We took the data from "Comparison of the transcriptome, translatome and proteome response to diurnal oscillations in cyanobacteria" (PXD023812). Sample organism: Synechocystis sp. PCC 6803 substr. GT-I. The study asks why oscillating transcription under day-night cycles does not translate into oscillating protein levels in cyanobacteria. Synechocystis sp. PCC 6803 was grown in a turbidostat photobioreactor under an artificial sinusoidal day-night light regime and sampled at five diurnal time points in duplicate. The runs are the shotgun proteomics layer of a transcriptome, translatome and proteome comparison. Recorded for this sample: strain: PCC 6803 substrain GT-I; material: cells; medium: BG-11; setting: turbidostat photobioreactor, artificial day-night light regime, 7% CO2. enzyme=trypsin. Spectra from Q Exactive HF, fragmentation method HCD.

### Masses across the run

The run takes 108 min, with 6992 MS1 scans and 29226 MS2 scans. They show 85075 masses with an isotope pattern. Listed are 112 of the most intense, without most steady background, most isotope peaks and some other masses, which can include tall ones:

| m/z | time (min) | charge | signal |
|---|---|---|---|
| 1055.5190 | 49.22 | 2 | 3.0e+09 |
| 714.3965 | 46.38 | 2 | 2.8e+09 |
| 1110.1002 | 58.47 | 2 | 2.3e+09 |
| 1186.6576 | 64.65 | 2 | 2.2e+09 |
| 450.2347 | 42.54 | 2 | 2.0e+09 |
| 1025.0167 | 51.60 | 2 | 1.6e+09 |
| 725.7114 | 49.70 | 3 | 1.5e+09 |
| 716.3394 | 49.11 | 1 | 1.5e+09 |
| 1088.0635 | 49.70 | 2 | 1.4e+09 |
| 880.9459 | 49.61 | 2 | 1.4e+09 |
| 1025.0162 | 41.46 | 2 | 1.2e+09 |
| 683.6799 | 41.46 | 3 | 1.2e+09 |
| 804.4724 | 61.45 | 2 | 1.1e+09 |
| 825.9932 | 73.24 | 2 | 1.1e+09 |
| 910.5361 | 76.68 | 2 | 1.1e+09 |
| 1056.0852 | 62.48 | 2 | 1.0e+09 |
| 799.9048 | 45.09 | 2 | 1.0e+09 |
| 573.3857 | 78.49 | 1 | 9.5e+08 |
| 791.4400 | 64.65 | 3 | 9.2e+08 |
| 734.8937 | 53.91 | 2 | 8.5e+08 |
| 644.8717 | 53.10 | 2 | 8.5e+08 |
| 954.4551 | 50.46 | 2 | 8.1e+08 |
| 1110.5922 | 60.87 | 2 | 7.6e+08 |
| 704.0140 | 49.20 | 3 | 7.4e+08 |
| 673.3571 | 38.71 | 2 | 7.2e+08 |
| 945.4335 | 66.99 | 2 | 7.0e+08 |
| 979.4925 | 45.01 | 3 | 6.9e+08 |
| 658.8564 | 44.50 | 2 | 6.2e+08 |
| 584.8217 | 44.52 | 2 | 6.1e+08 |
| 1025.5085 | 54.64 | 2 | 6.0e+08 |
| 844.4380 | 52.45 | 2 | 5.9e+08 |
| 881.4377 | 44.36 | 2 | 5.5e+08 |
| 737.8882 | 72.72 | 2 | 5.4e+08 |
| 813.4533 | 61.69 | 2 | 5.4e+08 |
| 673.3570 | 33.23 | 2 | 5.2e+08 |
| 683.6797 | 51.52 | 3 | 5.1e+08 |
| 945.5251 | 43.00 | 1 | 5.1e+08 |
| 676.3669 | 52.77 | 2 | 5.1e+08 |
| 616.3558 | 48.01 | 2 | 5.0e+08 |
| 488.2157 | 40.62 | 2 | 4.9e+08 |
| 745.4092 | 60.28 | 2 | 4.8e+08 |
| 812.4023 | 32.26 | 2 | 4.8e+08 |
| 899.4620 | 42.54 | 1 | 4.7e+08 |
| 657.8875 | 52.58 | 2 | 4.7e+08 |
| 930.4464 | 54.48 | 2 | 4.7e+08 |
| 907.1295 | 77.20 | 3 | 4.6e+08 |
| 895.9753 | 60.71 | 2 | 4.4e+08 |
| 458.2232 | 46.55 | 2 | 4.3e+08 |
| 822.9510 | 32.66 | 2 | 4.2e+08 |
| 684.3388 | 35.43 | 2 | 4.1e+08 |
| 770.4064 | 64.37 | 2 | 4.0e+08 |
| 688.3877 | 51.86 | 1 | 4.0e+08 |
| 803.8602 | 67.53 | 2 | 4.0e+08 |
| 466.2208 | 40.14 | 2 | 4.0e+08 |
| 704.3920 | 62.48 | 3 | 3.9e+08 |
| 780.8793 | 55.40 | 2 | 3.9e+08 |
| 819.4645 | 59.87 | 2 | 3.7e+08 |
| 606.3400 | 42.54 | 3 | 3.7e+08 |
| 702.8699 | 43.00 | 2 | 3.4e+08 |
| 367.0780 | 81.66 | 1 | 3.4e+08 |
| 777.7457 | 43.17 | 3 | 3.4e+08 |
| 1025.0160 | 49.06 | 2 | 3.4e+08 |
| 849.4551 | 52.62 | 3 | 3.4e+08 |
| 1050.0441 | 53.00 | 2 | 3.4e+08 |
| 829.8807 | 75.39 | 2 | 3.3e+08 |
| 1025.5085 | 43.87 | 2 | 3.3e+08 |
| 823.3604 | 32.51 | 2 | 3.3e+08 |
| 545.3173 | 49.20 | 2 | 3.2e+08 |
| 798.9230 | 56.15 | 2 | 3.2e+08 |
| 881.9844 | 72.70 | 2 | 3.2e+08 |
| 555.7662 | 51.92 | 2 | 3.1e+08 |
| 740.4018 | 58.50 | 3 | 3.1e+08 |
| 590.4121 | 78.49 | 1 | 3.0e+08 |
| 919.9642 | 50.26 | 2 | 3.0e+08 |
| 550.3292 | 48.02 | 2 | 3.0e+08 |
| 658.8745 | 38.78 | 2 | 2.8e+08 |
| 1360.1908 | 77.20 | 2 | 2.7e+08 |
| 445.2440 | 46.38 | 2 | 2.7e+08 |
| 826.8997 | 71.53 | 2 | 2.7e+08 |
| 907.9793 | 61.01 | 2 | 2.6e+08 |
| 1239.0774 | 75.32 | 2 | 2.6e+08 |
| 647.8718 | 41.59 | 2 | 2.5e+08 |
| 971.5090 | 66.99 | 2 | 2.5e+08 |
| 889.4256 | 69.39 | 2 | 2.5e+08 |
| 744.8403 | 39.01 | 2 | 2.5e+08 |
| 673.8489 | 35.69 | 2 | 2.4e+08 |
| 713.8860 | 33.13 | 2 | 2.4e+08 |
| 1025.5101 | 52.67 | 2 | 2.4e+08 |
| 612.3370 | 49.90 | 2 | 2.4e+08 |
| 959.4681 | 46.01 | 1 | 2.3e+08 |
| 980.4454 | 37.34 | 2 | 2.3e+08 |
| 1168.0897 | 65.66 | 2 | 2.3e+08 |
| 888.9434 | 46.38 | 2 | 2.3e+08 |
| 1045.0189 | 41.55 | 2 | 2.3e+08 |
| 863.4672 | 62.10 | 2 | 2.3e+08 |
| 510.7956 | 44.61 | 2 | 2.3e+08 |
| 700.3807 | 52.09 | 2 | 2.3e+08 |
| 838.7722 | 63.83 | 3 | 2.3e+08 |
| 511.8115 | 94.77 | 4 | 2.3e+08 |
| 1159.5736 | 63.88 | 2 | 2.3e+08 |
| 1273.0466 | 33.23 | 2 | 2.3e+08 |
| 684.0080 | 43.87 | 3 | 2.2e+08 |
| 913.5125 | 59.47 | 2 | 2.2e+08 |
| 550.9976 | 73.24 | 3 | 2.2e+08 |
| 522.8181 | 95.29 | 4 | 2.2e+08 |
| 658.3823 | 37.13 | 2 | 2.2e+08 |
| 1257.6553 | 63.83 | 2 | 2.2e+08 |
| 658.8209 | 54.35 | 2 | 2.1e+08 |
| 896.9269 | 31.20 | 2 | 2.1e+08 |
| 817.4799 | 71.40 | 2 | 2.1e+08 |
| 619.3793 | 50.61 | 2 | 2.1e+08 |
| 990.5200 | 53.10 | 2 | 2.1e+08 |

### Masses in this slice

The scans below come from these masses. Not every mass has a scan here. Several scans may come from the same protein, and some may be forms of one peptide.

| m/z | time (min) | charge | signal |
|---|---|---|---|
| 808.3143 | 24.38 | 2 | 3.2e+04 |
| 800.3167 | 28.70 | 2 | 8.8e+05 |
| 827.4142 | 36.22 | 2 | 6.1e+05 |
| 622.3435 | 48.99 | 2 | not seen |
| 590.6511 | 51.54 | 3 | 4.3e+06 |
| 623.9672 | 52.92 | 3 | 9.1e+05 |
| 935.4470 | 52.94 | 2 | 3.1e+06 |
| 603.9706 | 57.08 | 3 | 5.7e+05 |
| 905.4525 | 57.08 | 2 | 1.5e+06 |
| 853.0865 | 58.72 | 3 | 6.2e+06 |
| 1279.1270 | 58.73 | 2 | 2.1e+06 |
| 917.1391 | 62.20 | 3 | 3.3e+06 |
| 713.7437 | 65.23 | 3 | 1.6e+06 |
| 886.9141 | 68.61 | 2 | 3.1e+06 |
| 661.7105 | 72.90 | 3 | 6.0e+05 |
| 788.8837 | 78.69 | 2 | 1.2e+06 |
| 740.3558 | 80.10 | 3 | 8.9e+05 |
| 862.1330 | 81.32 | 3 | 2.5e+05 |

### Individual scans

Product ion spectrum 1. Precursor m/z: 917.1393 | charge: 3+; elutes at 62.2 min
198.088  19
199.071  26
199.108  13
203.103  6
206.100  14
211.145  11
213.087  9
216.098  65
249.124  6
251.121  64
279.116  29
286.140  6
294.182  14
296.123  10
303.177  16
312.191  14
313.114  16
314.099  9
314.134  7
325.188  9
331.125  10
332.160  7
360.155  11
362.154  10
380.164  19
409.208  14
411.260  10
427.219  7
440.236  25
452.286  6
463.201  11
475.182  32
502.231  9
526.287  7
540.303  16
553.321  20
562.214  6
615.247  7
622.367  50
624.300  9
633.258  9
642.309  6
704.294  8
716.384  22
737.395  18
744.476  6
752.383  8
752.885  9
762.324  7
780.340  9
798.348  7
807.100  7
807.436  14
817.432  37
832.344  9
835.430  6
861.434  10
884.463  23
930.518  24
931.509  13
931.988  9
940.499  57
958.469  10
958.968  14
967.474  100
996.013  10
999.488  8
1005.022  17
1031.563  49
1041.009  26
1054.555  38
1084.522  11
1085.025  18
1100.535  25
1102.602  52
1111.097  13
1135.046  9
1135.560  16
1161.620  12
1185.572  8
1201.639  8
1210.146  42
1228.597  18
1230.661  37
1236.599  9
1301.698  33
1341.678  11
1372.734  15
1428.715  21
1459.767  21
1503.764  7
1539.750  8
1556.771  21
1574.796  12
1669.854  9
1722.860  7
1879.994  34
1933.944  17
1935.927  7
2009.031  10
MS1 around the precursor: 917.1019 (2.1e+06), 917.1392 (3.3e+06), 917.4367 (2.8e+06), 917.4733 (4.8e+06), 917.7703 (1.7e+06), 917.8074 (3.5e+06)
Putative IDs:
* NTDPTIVEPLIQSLQTDFN[+0.9840]GYVRK (0.99)
From: Slr1098 protein (slr1098, P72742)
Fragment annotation:
b2-H2O 198.088
b2-NH3 199.071
int(PT) 199.108
int(PL) 211.145
int(DP) 213.087
b2 216.098
int(PTI-H2O) 294.182
int(TDP-H2O) 296.123
y5-NH3++ 303.177
int(PTI) 312.191
b3-H2O 313.114
b3-NH3 314.099
int(TDP) 314.134
b3 331.125
int(PTIV) 411.260
int(DPTI) 427.219
int(PLIQ) 452.286
int(PTIVE) 540.303
y5 622.367
b6-H2O 624.300
b6 642.309
y6 737.395
y21+++ 807.100
y21+++ M+1 807.436
y14++ 835.430
y7 884.463
y16-NH3++ 931.988
y16++ 940.499
b9 967.474
y17-H2O++ 996.013
y8 999.488
y17++ 1005.022
y18++ 1054.555
y9 1100.535
y19++ 1111.097
y20++ 1161.620
y21-NH3++ 1201.639
y21++ 1210.146
y10 1228.597
y11 1341.678
y12 1428.715
y13-NH3 1539.750
y13 1556.771
y14 1669.854
y16 1879.994
y17 2009.031

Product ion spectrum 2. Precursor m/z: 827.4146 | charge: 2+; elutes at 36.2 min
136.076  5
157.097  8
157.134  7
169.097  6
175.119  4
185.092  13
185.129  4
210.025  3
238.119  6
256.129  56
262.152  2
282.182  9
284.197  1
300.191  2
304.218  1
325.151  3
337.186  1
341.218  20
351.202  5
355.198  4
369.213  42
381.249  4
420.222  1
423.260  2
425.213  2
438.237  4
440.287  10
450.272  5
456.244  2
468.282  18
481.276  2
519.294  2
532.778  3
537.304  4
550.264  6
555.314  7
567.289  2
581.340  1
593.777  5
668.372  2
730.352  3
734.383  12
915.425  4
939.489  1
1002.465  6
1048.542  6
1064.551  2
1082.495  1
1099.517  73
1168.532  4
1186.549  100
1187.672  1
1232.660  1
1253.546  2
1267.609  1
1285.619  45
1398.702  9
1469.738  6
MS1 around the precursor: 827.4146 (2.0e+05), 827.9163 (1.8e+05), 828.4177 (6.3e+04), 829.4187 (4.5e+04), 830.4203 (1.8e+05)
Putative IDs:
* SPALVSPSGQYAAYSR (0.99)
From: Slr2052 protein (slr2052, P73094)
Fragment annotation:
immonium Y 136.076
a2 157.097
int(AL-CO) 157.134
int(PA) 169.097
y1 175.119
b2 185.092
int(AL) 185.129
b3-H2O 238.119
b3 256.129
y2 262.152
int(PAL) 282.182
int(ALV) 284.197
int(LVS) 300.191
a4 341.218
b4-H2O 351.202
b4 369.213
int(PALV) 381.249
y3 425.213
a5 440.287
b5-H2O 450.272
b5 468.282
b6-H2O 537.304
y10++ 550.264
b6 555.314
y5 567.289
y11++ 593.777
y6 730.352
y8 915.425
y9 1002.465
y10-NH3 1082.495
y10 1099.517
y11-H2O 1168.532
y11 1186.549
y12-H2O 1267.609
y12 1285.619
y13 1398.702
y14 1469.738

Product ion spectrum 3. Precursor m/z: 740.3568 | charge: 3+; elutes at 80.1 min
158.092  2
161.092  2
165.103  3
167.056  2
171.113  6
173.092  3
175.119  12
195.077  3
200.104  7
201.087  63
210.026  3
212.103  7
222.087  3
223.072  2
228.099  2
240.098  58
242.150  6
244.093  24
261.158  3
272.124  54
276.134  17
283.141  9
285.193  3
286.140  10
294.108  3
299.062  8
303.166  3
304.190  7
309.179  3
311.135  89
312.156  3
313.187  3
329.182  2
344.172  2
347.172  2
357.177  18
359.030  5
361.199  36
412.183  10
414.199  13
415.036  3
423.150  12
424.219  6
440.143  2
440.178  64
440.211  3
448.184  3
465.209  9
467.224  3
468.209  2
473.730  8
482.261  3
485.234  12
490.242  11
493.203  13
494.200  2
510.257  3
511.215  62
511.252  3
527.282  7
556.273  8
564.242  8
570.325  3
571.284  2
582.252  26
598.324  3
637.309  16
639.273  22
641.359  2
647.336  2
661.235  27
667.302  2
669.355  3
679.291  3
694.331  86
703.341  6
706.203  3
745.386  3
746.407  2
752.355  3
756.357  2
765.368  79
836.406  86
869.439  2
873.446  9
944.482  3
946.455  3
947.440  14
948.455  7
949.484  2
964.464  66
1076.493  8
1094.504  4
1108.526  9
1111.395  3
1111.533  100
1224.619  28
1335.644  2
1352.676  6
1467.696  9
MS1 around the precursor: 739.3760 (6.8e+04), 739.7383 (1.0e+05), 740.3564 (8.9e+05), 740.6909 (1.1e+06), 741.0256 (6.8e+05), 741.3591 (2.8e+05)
Putative IDs:
* [-17.0265]-QQAEAAGLDQIFQAAGFEWR (0.99)
From: 3-isopropylmalate dehydratase large subunit (leuC, P54384)
Fragment annotation:
y1-NH3 158.092
int(GL) 171.113
int(AE-CO) 173.092
y1 175.119
int(QA) 200.104
int(AE) 201.087
a2 212.103
b2-H2O 222.087
b2-NH3 223.072
b2 240.098
int(QI) 242.150
int(DQ) 244.093
int(IF) 261.158
int(AEA) 272.124
int(FQ) 276.134
a3 283.141
int(GLD) 286.140
b3-NH3 294.108
b3 311.135
int(AAGL) 313.187
y2-NH3 344.172
int(FQA) 347.172
int(LDQ) 357.177
y2 361.199
a4 412.183
int(GLDQ) 414.199
b4-NH3 423.150
b4 440.178
y8-H2O++ 473.730
y3 490.242
b5-H2O 493.203
b5 511.215
y9++ 556.273
b6-H2O 564.242
b6 582.252
y4 637.309
b7 639.273
y5 694.331
y19+++ 703.341
b8 752.355
y6 765.368
y7 836.406
y8-H2O 946.455
y8-NH3 947.440
y8 964.464
y9-NH3 1094.504
b11 1108.526
y9 1111.533
y10 1224.619
y11-NH3 1335.644
y11 1352.676
y12 1467.696

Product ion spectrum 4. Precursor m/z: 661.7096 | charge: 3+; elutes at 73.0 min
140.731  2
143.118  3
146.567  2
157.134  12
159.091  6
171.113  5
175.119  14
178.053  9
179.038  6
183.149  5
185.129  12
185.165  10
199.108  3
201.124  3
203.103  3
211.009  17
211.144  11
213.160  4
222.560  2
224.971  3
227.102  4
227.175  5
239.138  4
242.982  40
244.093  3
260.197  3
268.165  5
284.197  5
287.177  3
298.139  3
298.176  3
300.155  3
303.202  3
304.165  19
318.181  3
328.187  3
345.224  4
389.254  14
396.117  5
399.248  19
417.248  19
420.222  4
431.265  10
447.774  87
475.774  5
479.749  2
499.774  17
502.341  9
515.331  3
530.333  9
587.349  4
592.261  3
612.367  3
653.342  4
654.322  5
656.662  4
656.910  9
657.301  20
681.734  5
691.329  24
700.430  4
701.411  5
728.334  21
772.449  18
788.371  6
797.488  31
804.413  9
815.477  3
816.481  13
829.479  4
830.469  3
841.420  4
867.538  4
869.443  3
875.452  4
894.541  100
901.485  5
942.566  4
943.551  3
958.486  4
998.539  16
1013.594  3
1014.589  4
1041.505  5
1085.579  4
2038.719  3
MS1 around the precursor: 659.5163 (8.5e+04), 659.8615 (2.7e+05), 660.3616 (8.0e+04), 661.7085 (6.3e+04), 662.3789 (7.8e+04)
Putative IDs:
* LAYEDVIATIPPLIEGLR (0.99)
From: Slr1098 protein (slr1098, P72742)
Fragment annotation:
int(GL-CO) 143.118
a2 157.134
int(GL) 171.113
y1 175.119
int(IP-CO) 183.149
b2 185.129
int(VI-CO) 185.165
int(IP) 211.144
int(VI) 213.160
int(LI) 227.175
int(VIA) 284.197
int(IEG) 300.155
int(DVI) 328.187
y3 345.224
y7++ 399.248
y8++ 447.774
y5 587.349
b5 592.261
b6 691.329
y6 700.430
y7 797.488
b7 804.413
b8 875.452
y8 894.541
b9-H2O 958.486

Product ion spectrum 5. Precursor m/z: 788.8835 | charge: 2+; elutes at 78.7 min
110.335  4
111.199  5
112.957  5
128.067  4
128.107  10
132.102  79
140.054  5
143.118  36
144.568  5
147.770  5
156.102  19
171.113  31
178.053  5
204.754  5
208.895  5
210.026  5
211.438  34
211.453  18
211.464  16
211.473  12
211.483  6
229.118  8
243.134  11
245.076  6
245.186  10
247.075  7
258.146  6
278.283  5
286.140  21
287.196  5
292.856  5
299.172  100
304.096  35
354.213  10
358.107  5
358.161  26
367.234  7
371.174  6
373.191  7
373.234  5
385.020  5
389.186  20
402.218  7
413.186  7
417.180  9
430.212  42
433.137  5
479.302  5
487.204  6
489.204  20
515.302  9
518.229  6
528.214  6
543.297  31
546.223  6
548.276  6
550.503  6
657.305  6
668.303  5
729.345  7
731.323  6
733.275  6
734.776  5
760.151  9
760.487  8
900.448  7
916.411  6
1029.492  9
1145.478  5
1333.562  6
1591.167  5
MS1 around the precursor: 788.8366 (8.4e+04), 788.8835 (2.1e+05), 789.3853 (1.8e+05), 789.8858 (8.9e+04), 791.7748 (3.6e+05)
Putative IDs:
* GLQMIEDLEMDGLI (0.99)
From: Slr1098 protein (slr1098, P72742)
Fragment annotation:
y1 132.102
a2 143.118
b2 171.113
int(DL) 229.118
int(IE) 243.134
int(ED) 245.076
y2 245.186
int(MD) 247.075
int(DGL) 286.140
b3 299.172
int(MDG) 304.096
int(IED) 358.161
int(LQM) 373.191
a4 402.218
b4-NH3 413.186
int(MDGL) 417.180
b4 430.212
int(EMDG) 433.137
int(EDLE) 487.204
int(MIED) 489.204
a5 515.302
b5 543.297
y5 548.276
b8 900.448
b9 1029.492

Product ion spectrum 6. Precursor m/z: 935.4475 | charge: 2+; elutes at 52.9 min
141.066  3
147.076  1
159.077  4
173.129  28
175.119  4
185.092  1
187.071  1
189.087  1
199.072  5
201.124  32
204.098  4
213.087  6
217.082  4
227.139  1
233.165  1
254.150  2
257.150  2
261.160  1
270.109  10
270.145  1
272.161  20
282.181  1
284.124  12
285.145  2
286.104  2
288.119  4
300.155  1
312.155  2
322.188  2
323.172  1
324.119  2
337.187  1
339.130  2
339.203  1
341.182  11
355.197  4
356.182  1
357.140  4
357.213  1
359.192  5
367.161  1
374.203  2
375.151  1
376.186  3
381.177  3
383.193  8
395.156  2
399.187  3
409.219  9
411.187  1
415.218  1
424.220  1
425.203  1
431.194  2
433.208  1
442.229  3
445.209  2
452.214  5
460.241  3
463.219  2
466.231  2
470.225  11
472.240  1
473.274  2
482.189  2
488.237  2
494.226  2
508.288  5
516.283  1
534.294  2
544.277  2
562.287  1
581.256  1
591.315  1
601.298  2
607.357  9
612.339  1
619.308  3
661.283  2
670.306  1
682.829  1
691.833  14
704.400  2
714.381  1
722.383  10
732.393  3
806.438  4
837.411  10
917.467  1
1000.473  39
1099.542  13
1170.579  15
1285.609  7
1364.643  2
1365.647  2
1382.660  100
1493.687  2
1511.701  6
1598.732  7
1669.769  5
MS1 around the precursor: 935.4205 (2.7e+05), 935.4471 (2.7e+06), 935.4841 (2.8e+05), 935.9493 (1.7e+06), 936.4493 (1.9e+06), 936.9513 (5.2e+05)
Putative IDs:
* SIASEPDAVYDDVVSFR (0.99)
From: 3-isopropylmalate dehydratase large subunit (leuC, P54384)
Fragment annotation:
int(AS-H2O) 141.066
int(AS) 159.077
a2 173.129
y1 175.119
int(PD-CO) 185.092
int(DA) 187.071
int(SE-CO) 189.087
int(SE-H2O) 199.072
b2 201.124
int(PD) 213.087
int(SE) 217.082
b3-H2O 254.150
int(ASE-H2O) 270.109
b3 272.161
int(PDA) 284.124
int(ASE) 288.119
y2 322.188
b4-H2O 341.182
b4 359.192
int(PDAV) 383.193
y3 409.219
a5 460.241
b5-H2O 470.225
b5 488.237
y4 508.288
y5 607.357
int(PDAVYD) 661.283
y12-H2O++ 682.829
y12++ 691.833
y6 722.383
y7 837.411
y8 1000.473
y9 1099.542
y10 1170.579
y11 1285.609
y12-H2O 1364.643
y12-H2O M+1 1365.647
y12 1382.660
y13-H2O 1493.687
y13 1511.701
y14 1598.732
y15 1669.769

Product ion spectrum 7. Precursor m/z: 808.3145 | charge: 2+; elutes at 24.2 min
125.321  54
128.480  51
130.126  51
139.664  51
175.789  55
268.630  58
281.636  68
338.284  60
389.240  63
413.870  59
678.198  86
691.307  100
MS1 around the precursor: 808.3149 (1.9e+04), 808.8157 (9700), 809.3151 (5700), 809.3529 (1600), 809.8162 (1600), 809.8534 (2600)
Putative IDs:
* EAGC[+57.0215]SM[+15.9949]C[+57.0215]LAM[+15.9949]NPDK (0.60)
From: 3-isopropylmalate dehydratase large subunit (leuC, P54384), if the peptide is right
Fragment annotation:
y6 691.307

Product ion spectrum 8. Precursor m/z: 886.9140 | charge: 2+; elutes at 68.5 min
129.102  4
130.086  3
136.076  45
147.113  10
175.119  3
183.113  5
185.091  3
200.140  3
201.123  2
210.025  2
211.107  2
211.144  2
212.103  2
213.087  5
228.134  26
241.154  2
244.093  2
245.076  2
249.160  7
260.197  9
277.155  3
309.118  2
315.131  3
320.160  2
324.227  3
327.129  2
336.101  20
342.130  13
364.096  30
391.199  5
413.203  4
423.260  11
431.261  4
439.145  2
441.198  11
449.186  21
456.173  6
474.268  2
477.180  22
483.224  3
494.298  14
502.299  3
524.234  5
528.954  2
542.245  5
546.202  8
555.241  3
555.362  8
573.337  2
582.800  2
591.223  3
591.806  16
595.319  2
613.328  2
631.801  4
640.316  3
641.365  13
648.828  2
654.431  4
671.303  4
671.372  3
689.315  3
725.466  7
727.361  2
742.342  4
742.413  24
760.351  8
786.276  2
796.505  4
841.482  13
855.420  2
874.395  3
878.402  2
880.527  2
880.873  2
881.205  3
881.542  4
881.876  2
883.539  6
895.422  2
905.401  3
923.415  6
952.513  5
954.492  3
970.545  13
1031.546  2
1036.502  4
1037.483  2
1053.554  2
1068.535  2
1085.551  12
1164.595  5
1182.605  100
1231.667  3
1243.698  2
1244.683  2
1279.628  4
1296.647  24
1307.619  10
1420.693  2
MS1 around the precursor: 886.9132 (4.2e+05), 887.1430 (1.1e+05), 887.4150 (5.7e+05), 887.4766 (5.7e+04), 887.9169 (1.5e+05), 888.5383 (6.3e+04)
Putative IDs:
* C[+39.9949]GYINPDEVTFAYLK (0.70)
From: 3-isopropylmalate dehydratase large subunit (leuC, P54384), if the peptide is right
Fragment annotation:
y1-H2O 129.102
y1-NH3 130.086
immonium Y 136.076
y1 147.113
int(VT-H2O) 183.113
int(PD-CO) 185.091
int(IN-CO) 200.140
int(VT) 201.123
int(NP) 212.103
int(PD) 213.087
int(IN) 228.134
int(DE) 245.076
int(YI-CO) 249.160
y2 260.197
int(YI) 277.155
int(TFA) 320.160
int(NPD) 327.129
a3 336.101
int(PDE) 342.130
b3 364.096
int(YIN) 391.199
y3 423.260
int(PDEV) 441.198
a4 449.186
int(NPDE) 456.173
b4 477.180
int(TFAY) 483.224
y4 494.298
int(PDEVT) 542.245
y10-H2O++ 582.800
b5 591.223
y10++ 591.806
y11-NH3++ 640.316
y5 641.365
y11++ 648.828
int(PDEVTF) 689.315
y6 742.413
b7-NH3 786.276
y7 841.482
prec-NH3++ 878.402
y8-H2O 952.513
y9 1085.551
y10-H2O 1164.595
y10 1182.605
y11-NH3 1279.628
y11 1296.647

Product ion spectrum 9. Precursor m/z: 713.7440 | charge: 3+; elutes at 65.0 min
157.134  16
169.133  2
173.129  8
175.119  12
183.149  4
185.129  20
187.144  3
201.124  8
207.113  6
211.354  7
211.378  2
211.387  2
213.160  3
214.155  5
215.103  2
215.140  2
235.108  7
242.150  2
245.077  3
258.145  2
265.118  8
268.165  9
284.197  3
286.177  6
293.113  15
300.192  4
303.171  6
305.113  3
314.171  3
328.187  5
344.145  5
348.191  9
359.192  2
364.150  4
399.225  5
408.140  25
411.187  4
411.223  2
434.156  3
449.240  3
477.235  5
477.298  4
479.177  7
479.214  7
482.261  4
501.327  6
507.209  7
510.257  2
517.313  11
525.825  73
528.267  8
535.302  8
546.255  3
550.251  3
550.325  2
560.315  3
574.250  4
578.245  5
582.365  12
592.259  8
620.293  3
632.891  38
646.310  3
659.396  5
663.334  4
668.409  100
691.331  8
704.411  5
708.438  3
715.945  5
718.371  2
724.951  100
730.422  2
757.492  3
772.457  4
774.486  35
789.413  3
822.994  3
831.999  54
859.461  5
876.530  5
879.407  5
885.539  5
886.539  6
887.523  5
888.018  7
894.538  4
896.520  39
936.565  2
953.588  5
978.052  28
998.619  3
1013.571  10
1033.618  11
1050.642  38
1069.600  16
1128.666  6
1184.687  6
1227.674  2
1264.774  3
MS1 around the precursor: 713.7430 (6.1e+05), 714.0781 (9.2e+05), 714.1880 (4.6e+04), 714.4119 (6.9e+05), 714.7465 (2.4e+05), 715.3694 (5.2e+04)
Against scan 4, the neutral mass is about 156.10 Da heavier. The peaks in common include that scan's b2, b5, b6 and y1. Moved by the same mass, divided by the ion's charge: scan 4's y3 to 501.327 (y4 here), y7 to 953.588 (y8 here), y7++ to 477.298 (y8++ here), y8 to 1050.642 (y9 here), y8++ to 525.825 (y9++ here).
Putative IDs:
* LAYEDVIATIPPLIEGLRR (0.99)
From: Slr1098 protein (slr1098, P72742)
Fragment annotation:
a2 157.134
y1 175.119
b2 185.129
int(TI-CO) 187.144
int(AY-CO) 207.113
int(VI) 213.160
int(DV) 215.103
int(TI) 215.140
int(AY) 235.108
int(ED) 245.077
int(YE-CO) 265.118
int(IAT-H2O) 268.165
int(VIA) 284.197
int(IAT) 286.177
int(YE) 293.113
int(DVI) 328.187
int(EDV) 344.145
b3 348.191
int(AYE) 364.150
int(DVIA) 399.225
int(YED) 408.140
a4 449.240
b4 477.235
y8++ 477.298
int(AYED) 479.177
y4 501.327
int(YEDV) 507.209
y9-NH3++ 517.313
y9++ 525.825
int(PPLIE) 550.325
b5-H2O 574.250
y10++ 582.365
b5 592.259
y11++ 632.891
a6 663.334
y12++ 668.409
b6 691.331
y13-H2O++ 715.945
y13++ 724.951
y14++ 774.486
y15-H2O++ 822.994
y15++ 831.999
y16-H2O++ 887.523
y16-H2O++ M+1 888.018
y16++ 896.520
y8-NH3 936.565
y8 953.588
y17++ 978.052
y18++ 1013.571
y9-NH3 1033.618
y9 1050.642
y11 1264.774

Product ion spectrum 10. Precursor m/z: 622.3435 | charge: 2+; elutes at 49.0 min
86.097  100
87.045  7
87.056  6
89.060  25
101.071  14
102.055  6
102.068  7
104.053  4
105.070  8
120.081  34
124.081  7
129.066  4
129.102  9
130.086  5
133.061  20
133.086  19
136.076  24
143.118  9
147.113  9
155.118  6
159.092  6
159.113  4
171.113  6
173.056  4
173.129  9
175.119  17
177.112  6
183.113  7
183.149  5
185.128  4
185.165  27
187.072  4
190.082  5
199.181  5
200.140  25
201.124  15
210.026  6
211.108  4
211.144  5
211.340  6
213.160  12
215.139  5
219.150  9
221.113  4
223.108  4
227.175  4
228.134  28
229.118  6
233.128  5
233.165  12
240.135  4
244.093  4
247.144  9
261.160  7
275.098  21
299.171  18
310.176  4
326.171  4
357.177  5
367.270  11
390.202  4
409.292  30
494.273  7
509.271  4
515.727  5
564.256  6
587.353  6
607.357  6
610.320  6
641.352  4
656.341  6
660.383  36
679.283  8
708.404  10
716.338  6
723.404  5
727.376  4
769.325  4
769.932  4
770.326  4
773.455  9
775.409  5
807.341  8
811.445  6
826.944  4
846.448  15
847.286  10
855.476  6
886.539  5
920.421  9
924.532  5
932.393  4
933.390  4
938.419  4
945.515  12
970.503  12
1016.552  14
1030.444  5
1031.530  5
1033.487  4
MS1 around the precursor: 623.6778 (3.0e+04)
Putative IDs:
* NLAVADPFAVAR (0.99)
From: Sll0254 protein (sll0254, P73872)
Fragment annotation:
immonium L/I 86.097
a1 87.056
immonium F 120.081
y1 175.119
a2 200.140
b2-NH3 211.108
b2 228.134
b3 299.171
int(AVAD) 357.177
y6 660.383
y7 775.409
y8 846.448
y9 945.515
y10 1016.552

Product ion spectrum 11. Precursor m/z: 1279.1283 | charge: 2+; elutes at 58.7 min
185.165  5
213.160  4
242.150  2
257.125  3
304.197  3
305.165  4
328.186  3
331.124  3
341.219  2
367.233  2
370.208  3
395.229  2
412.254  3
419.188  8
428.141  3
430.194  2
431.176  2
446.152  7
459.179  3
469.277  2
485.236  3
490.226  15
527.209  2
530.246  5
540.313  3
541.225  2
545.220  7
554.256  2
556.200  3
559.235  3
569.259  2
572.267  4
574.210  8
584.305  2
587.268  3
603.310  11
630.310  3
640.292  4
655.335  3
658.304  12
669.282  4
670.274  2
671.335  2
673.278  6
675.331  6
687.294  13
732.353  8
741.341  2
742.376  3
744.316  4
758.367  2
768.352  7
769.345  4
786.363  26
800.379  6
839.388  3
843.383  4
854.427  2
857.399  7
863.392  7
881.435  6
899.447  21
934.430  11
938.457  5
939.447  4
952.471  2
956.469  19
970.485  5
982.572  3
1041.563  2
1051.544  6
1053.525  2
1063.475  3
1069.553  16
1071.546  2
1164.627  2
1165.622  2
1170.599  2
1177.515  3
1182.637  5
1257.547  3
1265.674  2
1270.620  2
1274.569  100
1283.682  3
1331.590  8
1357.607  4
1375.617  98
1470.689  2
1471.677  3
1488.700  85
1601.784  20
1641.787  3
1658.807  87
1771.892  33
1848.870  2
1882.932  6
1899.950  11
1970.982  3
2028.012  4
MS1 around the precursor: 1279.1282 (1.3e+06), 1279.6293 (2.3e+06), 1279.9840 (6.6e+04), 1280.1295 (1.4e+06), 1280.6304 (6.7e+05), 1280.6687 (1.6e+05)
Putative IDs:
* VIDSDGAQLGIITPNEAMEIADER (0.99)
From: Translation initiation factor IF-3 (infC, P72874)
Fragment annotation:
a2 185.165
b2 213.160
int(QL) 242.150
int(GAQ) 257.125
b3 328.186
int(SDGA) 331.124
int(GAQL) 370.208
int(QLGI) 412.254
y3 419.188
int(IDSD) 431.176
y4 490.226
b5 530.246
b6-H2O 569.259
b6 587.268
y5 603.310
a7 630.310
b7-H2O 640.292
b7 658.304
y6 732.353
a8 758.367
b8-H2O 768.352
b8 786.363
y7 863.392
b9-H2O 881.435
b9 899.447
y8 934.430
b10-H2O 938.457
b10-NH3 939.447
b10 956.469
a11 1041.563
b11-H2O 1051.544
y9 1063.475
b11 1069.553
b12-H2O 1164.627
b12-H2O M+1 1165.622
y10 1177.515
b12 1182.637
y11-NH3 1257.547
b13-H2O 1265.674
prec-NH3++ 1270.620
y11 1274.569
b13 1283.682
y12-H2O 1357.607
y12 1375.617
y13-H2O 1470.689
y13-NH3 1471.677
y13 1488.700
y14 1601.784
y15-NH3 1641.787
y15 1658.807
y16 1771.892
y17-NH3 1882.932
y17 1899.950
y18 1970.982
y19 2028.012

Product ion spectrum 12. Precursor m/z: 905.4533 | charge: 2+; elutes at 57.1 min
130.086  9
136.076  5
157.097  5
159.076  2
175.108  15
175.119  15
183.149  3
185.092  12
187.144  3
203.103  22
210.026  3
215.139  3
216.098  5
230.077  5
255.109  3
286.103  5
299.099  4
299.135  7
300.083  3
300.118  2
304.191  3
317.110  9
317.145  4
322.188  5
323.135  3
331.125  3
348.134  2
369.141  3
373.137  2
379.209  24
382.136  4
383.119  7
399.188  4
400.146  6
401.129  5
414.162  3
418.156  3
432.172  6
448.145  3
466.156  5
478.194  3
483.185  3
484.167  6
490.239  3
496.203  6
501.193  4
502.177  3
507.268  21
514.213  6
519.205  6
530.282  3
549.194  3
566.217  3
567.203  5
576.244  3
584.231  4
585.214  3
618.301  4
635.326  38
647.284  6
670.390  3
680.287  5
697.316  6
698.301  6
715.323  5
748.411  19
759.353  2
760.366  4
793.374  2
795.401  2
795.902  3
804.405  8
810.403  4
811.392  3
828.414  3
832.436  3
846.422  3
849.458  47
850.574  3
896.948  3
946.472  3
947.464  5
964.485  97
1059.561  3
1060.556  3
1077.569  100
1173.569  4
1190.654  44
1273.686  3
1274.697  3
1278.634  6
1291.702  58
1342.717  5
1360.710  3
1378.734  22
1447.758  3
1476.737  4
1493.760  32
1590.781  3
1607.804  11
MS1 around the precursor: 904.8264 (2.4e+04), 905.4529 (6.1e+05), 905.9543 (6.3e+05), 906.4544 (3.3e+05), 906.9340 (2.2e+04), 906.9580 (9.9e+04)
Putative IDs:
* TTNN[+0.9840]STLLDTIQQGFR (0.99)
From: Uncharacterized thylakoid-associated protein sll0982 (sll0982, P73152)
Fragment annotation:
a2 175.108
y1 175.119
b2-H2O 185.092
int(TL-CO) 187.144
b2 203.103
int(TL) 215.139
int(TN) 216.098
int(NN[+0.9840]) 230.077
int(NN[+0.9840]S-H2O) 299.099
b3-H2O 299.135
b3-NH3 300.118
int(NN[+0.9840]S) 317.110
b3 317.145
y2 322.188
int(TNN[+0.9840]) 331.125
y3 379.209
b4-H2O 414.162
int(TNN[+0.9840]S) 418.156
b4 432.172
y4-NH3 490.239
b5-H2O 501.193
b5-NH3 502.177
y4 507.268
b5 519.205
y9-H2O++ 530.282
y5-NH3 618.301
y5 635.326
b7-H2O 715.323
y6 748.411
y14-H2O++ 795.401
y14-H2O++ M+1 795.902
y14++ 804.405
b8-H2O 828.414
y7-NH3 832.436
b8 846.422
y7 849.458
prec-NH3++ 896.948
y8-H2O 946.472
y8-NH3 947.464
y8 964.485
y9-H2O 1059.561
y9-H2O M+1 1060.556
y9 1077.569
y10 1190.654
y11-H2O 1273.686
y11-H2O M+1 1274.697
y11 1291.702
y12 1378.734
y13-NH3 1476.737
y13 1493.760
y14-NH3 1590.781
y14 1607.804

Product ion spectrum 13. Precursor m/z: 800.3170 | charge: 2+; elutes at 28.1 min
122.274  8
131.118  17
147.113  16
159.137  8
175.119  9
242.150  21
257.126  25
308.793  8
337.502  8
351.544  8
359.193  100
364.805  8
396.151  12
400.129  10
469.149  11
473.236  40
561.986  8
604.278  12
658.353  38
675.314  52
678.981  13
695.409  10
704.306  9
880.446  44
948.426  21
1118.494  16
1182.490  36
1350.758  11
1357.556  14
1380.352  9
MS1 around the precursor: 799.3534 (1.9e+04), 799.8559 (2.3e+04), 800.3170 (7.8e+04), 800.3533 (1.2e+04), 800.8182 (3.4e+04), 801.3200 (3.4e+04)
Putative IDs:
* EAGC[+57.0215]SM[+15.9949]C[+57.0215]LAMNPDK (0.99)
From: 3-isopropylmalate dehydratase large subunit (leuC, P54384)
Fragment annotation:
y1 147.113
y3 359.193
b4-H2O 400.129
y4 473.236
y5 604.278
y6 675.314
y8 948.426
y10-CH4SO 1118.494
y10 1182.490

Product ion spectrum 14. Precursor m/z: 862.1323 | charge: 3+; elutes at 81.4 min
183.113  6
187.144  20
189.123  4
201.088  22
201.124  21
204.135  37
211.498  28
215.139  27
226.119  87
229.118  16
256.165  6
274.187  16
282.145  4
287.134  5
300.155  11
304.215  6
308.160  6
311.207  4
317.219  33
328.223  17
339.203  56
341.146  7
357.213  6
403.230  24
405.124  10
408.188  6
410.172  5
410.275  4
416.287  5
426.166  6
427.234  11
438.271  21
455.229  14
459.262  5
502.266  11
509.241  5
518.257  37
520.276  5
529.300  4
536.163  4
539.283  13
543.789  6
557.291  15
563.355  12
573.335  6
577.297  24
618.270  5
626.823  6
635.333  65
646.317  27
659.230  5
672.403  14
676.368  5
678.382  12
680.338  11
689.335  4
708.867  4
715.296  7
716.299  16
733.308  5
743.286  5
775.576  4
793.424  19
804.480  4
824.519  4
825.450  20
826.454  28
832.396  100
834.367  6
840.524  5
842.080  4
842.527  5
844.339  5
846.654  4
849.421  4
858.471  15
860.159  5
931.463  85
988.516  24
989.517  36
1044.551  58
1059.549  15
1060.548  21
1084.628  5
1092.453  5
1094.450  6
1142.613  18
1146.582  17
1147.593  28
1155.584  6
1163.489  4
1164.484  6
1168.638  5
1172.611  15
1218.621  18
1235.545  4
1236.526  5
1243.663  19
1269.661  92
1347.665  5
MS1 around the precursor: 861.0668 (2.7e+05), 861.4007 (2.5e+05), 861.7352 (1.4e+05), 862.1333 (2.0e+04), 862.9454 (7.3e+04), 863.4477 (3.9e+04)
Putative IDs:
* TLLMSPAMVAAAAITGQVADVREVLG (0.90)
From: 3-isopropylmalate dehydratase large subunit (leuC, P54384)
Fragment annotation:
a2 187.144
y2 189.123
b2 215.139
b3 328.223
b4 459.262
y5 573.335
y6 672.403
y8 858.471
y11 1142.613
y12 1243.663
Apparently also in the isolation window: EVASGLMSSDDAAEASAYFDFVIGK, charge 3, m/z 860.73; its peaks: y2 204.135, b2 229.118, b3 300.155, y3 317.219, y4 416.287, b6 557.291, y5 563.355, y6 678.382, y7 825.450, y8 988.516, y9 1059.549, b11 1092.453, y10 1146.582, b12 1163.489

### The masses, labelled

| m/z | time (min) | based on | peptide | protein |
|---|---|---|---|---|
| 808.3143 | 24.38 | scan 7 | EAGC[+57.0215]SM[+15.9949]C[+57.0215]LAM[+15.9949]NPDK (uncertain) | leuC, if the peptide is right |
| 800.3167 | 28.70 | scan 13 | EAGC[+57.0215]SM[+15.9949]C[+57.0215]LAMNPDK | leuC |
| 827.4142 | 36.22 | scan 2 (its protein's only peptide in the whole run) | SPALVSPSGQYAAYSR | Slr2052 protein (P73094) (rests on one peptide) |
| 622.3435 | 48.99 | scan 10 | NLAVADPFAVAR | Sll0254 protein (P73872) |
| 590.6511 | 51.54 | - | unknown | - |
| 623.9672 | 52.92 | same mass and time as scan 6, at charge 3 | SIASEPDAVYDDVVSFR | leuC |
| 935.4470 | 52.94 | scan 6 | SIASEPDAVYDDVVSFR | leuC |
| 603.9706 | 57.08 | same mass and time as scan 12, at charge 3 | TTNN[+0.9840]STLLDTIQQGFR | sll0982 |
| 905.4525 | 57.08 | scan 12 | TTNN[+0.9840]STLLDTIQQGFR | sll0982 |
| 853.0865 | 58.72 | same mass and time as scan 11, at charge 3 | VIDSDGAQLGIITPNEAMEIADER | infC |
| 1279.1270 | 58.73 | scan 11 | VIDSDGAQLGIITPNEAMEIADER | infC |
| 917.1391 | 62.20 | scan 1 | NTDPTIVEPLIQSLQTDFN[+0.9840]GYVRK | Slr1098 protein (P72742) |
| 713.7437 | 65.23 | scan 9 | LAYEDVIATIPPLIEGLRR | Slr1098 protein (P72742) |
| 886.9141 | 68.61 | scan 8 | C[+39.9949]GYINPDEVTFAYLK (uncertain) | leuC, if the peptide is right |
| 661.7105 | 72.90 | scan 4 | LAYEDVIATIPPLIEGLR | Slr1098 protein (P72742) |
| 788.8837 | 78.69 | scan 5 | GLQMIEDLEMDGLI | Slr1098 protein (P72742) |
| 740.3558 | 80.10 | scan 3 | [-17.0265]-QQAEAAGLDQIFQAAGFEWR | leuC |
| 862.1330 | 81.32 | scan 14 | TLLMSPAMVAAAAITGQVADVREVLG | leuC |

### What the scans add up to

- Scans 1, 4, 5 and 9: 4 peptides of Slr1098 protein (slr1098, P72742). These scans cover residues 93-116, 159-177 and 239-252 of its 252 residues.
- Scans 3, 6, 13 and 14: 4 peptides of 3-isopropylmalate dehydratase large subunit (leuC, P54384). These scans cover residues 265-281, 384-417 and 443-468 of its 468 residues. Scans 7 and 8 may belong here too.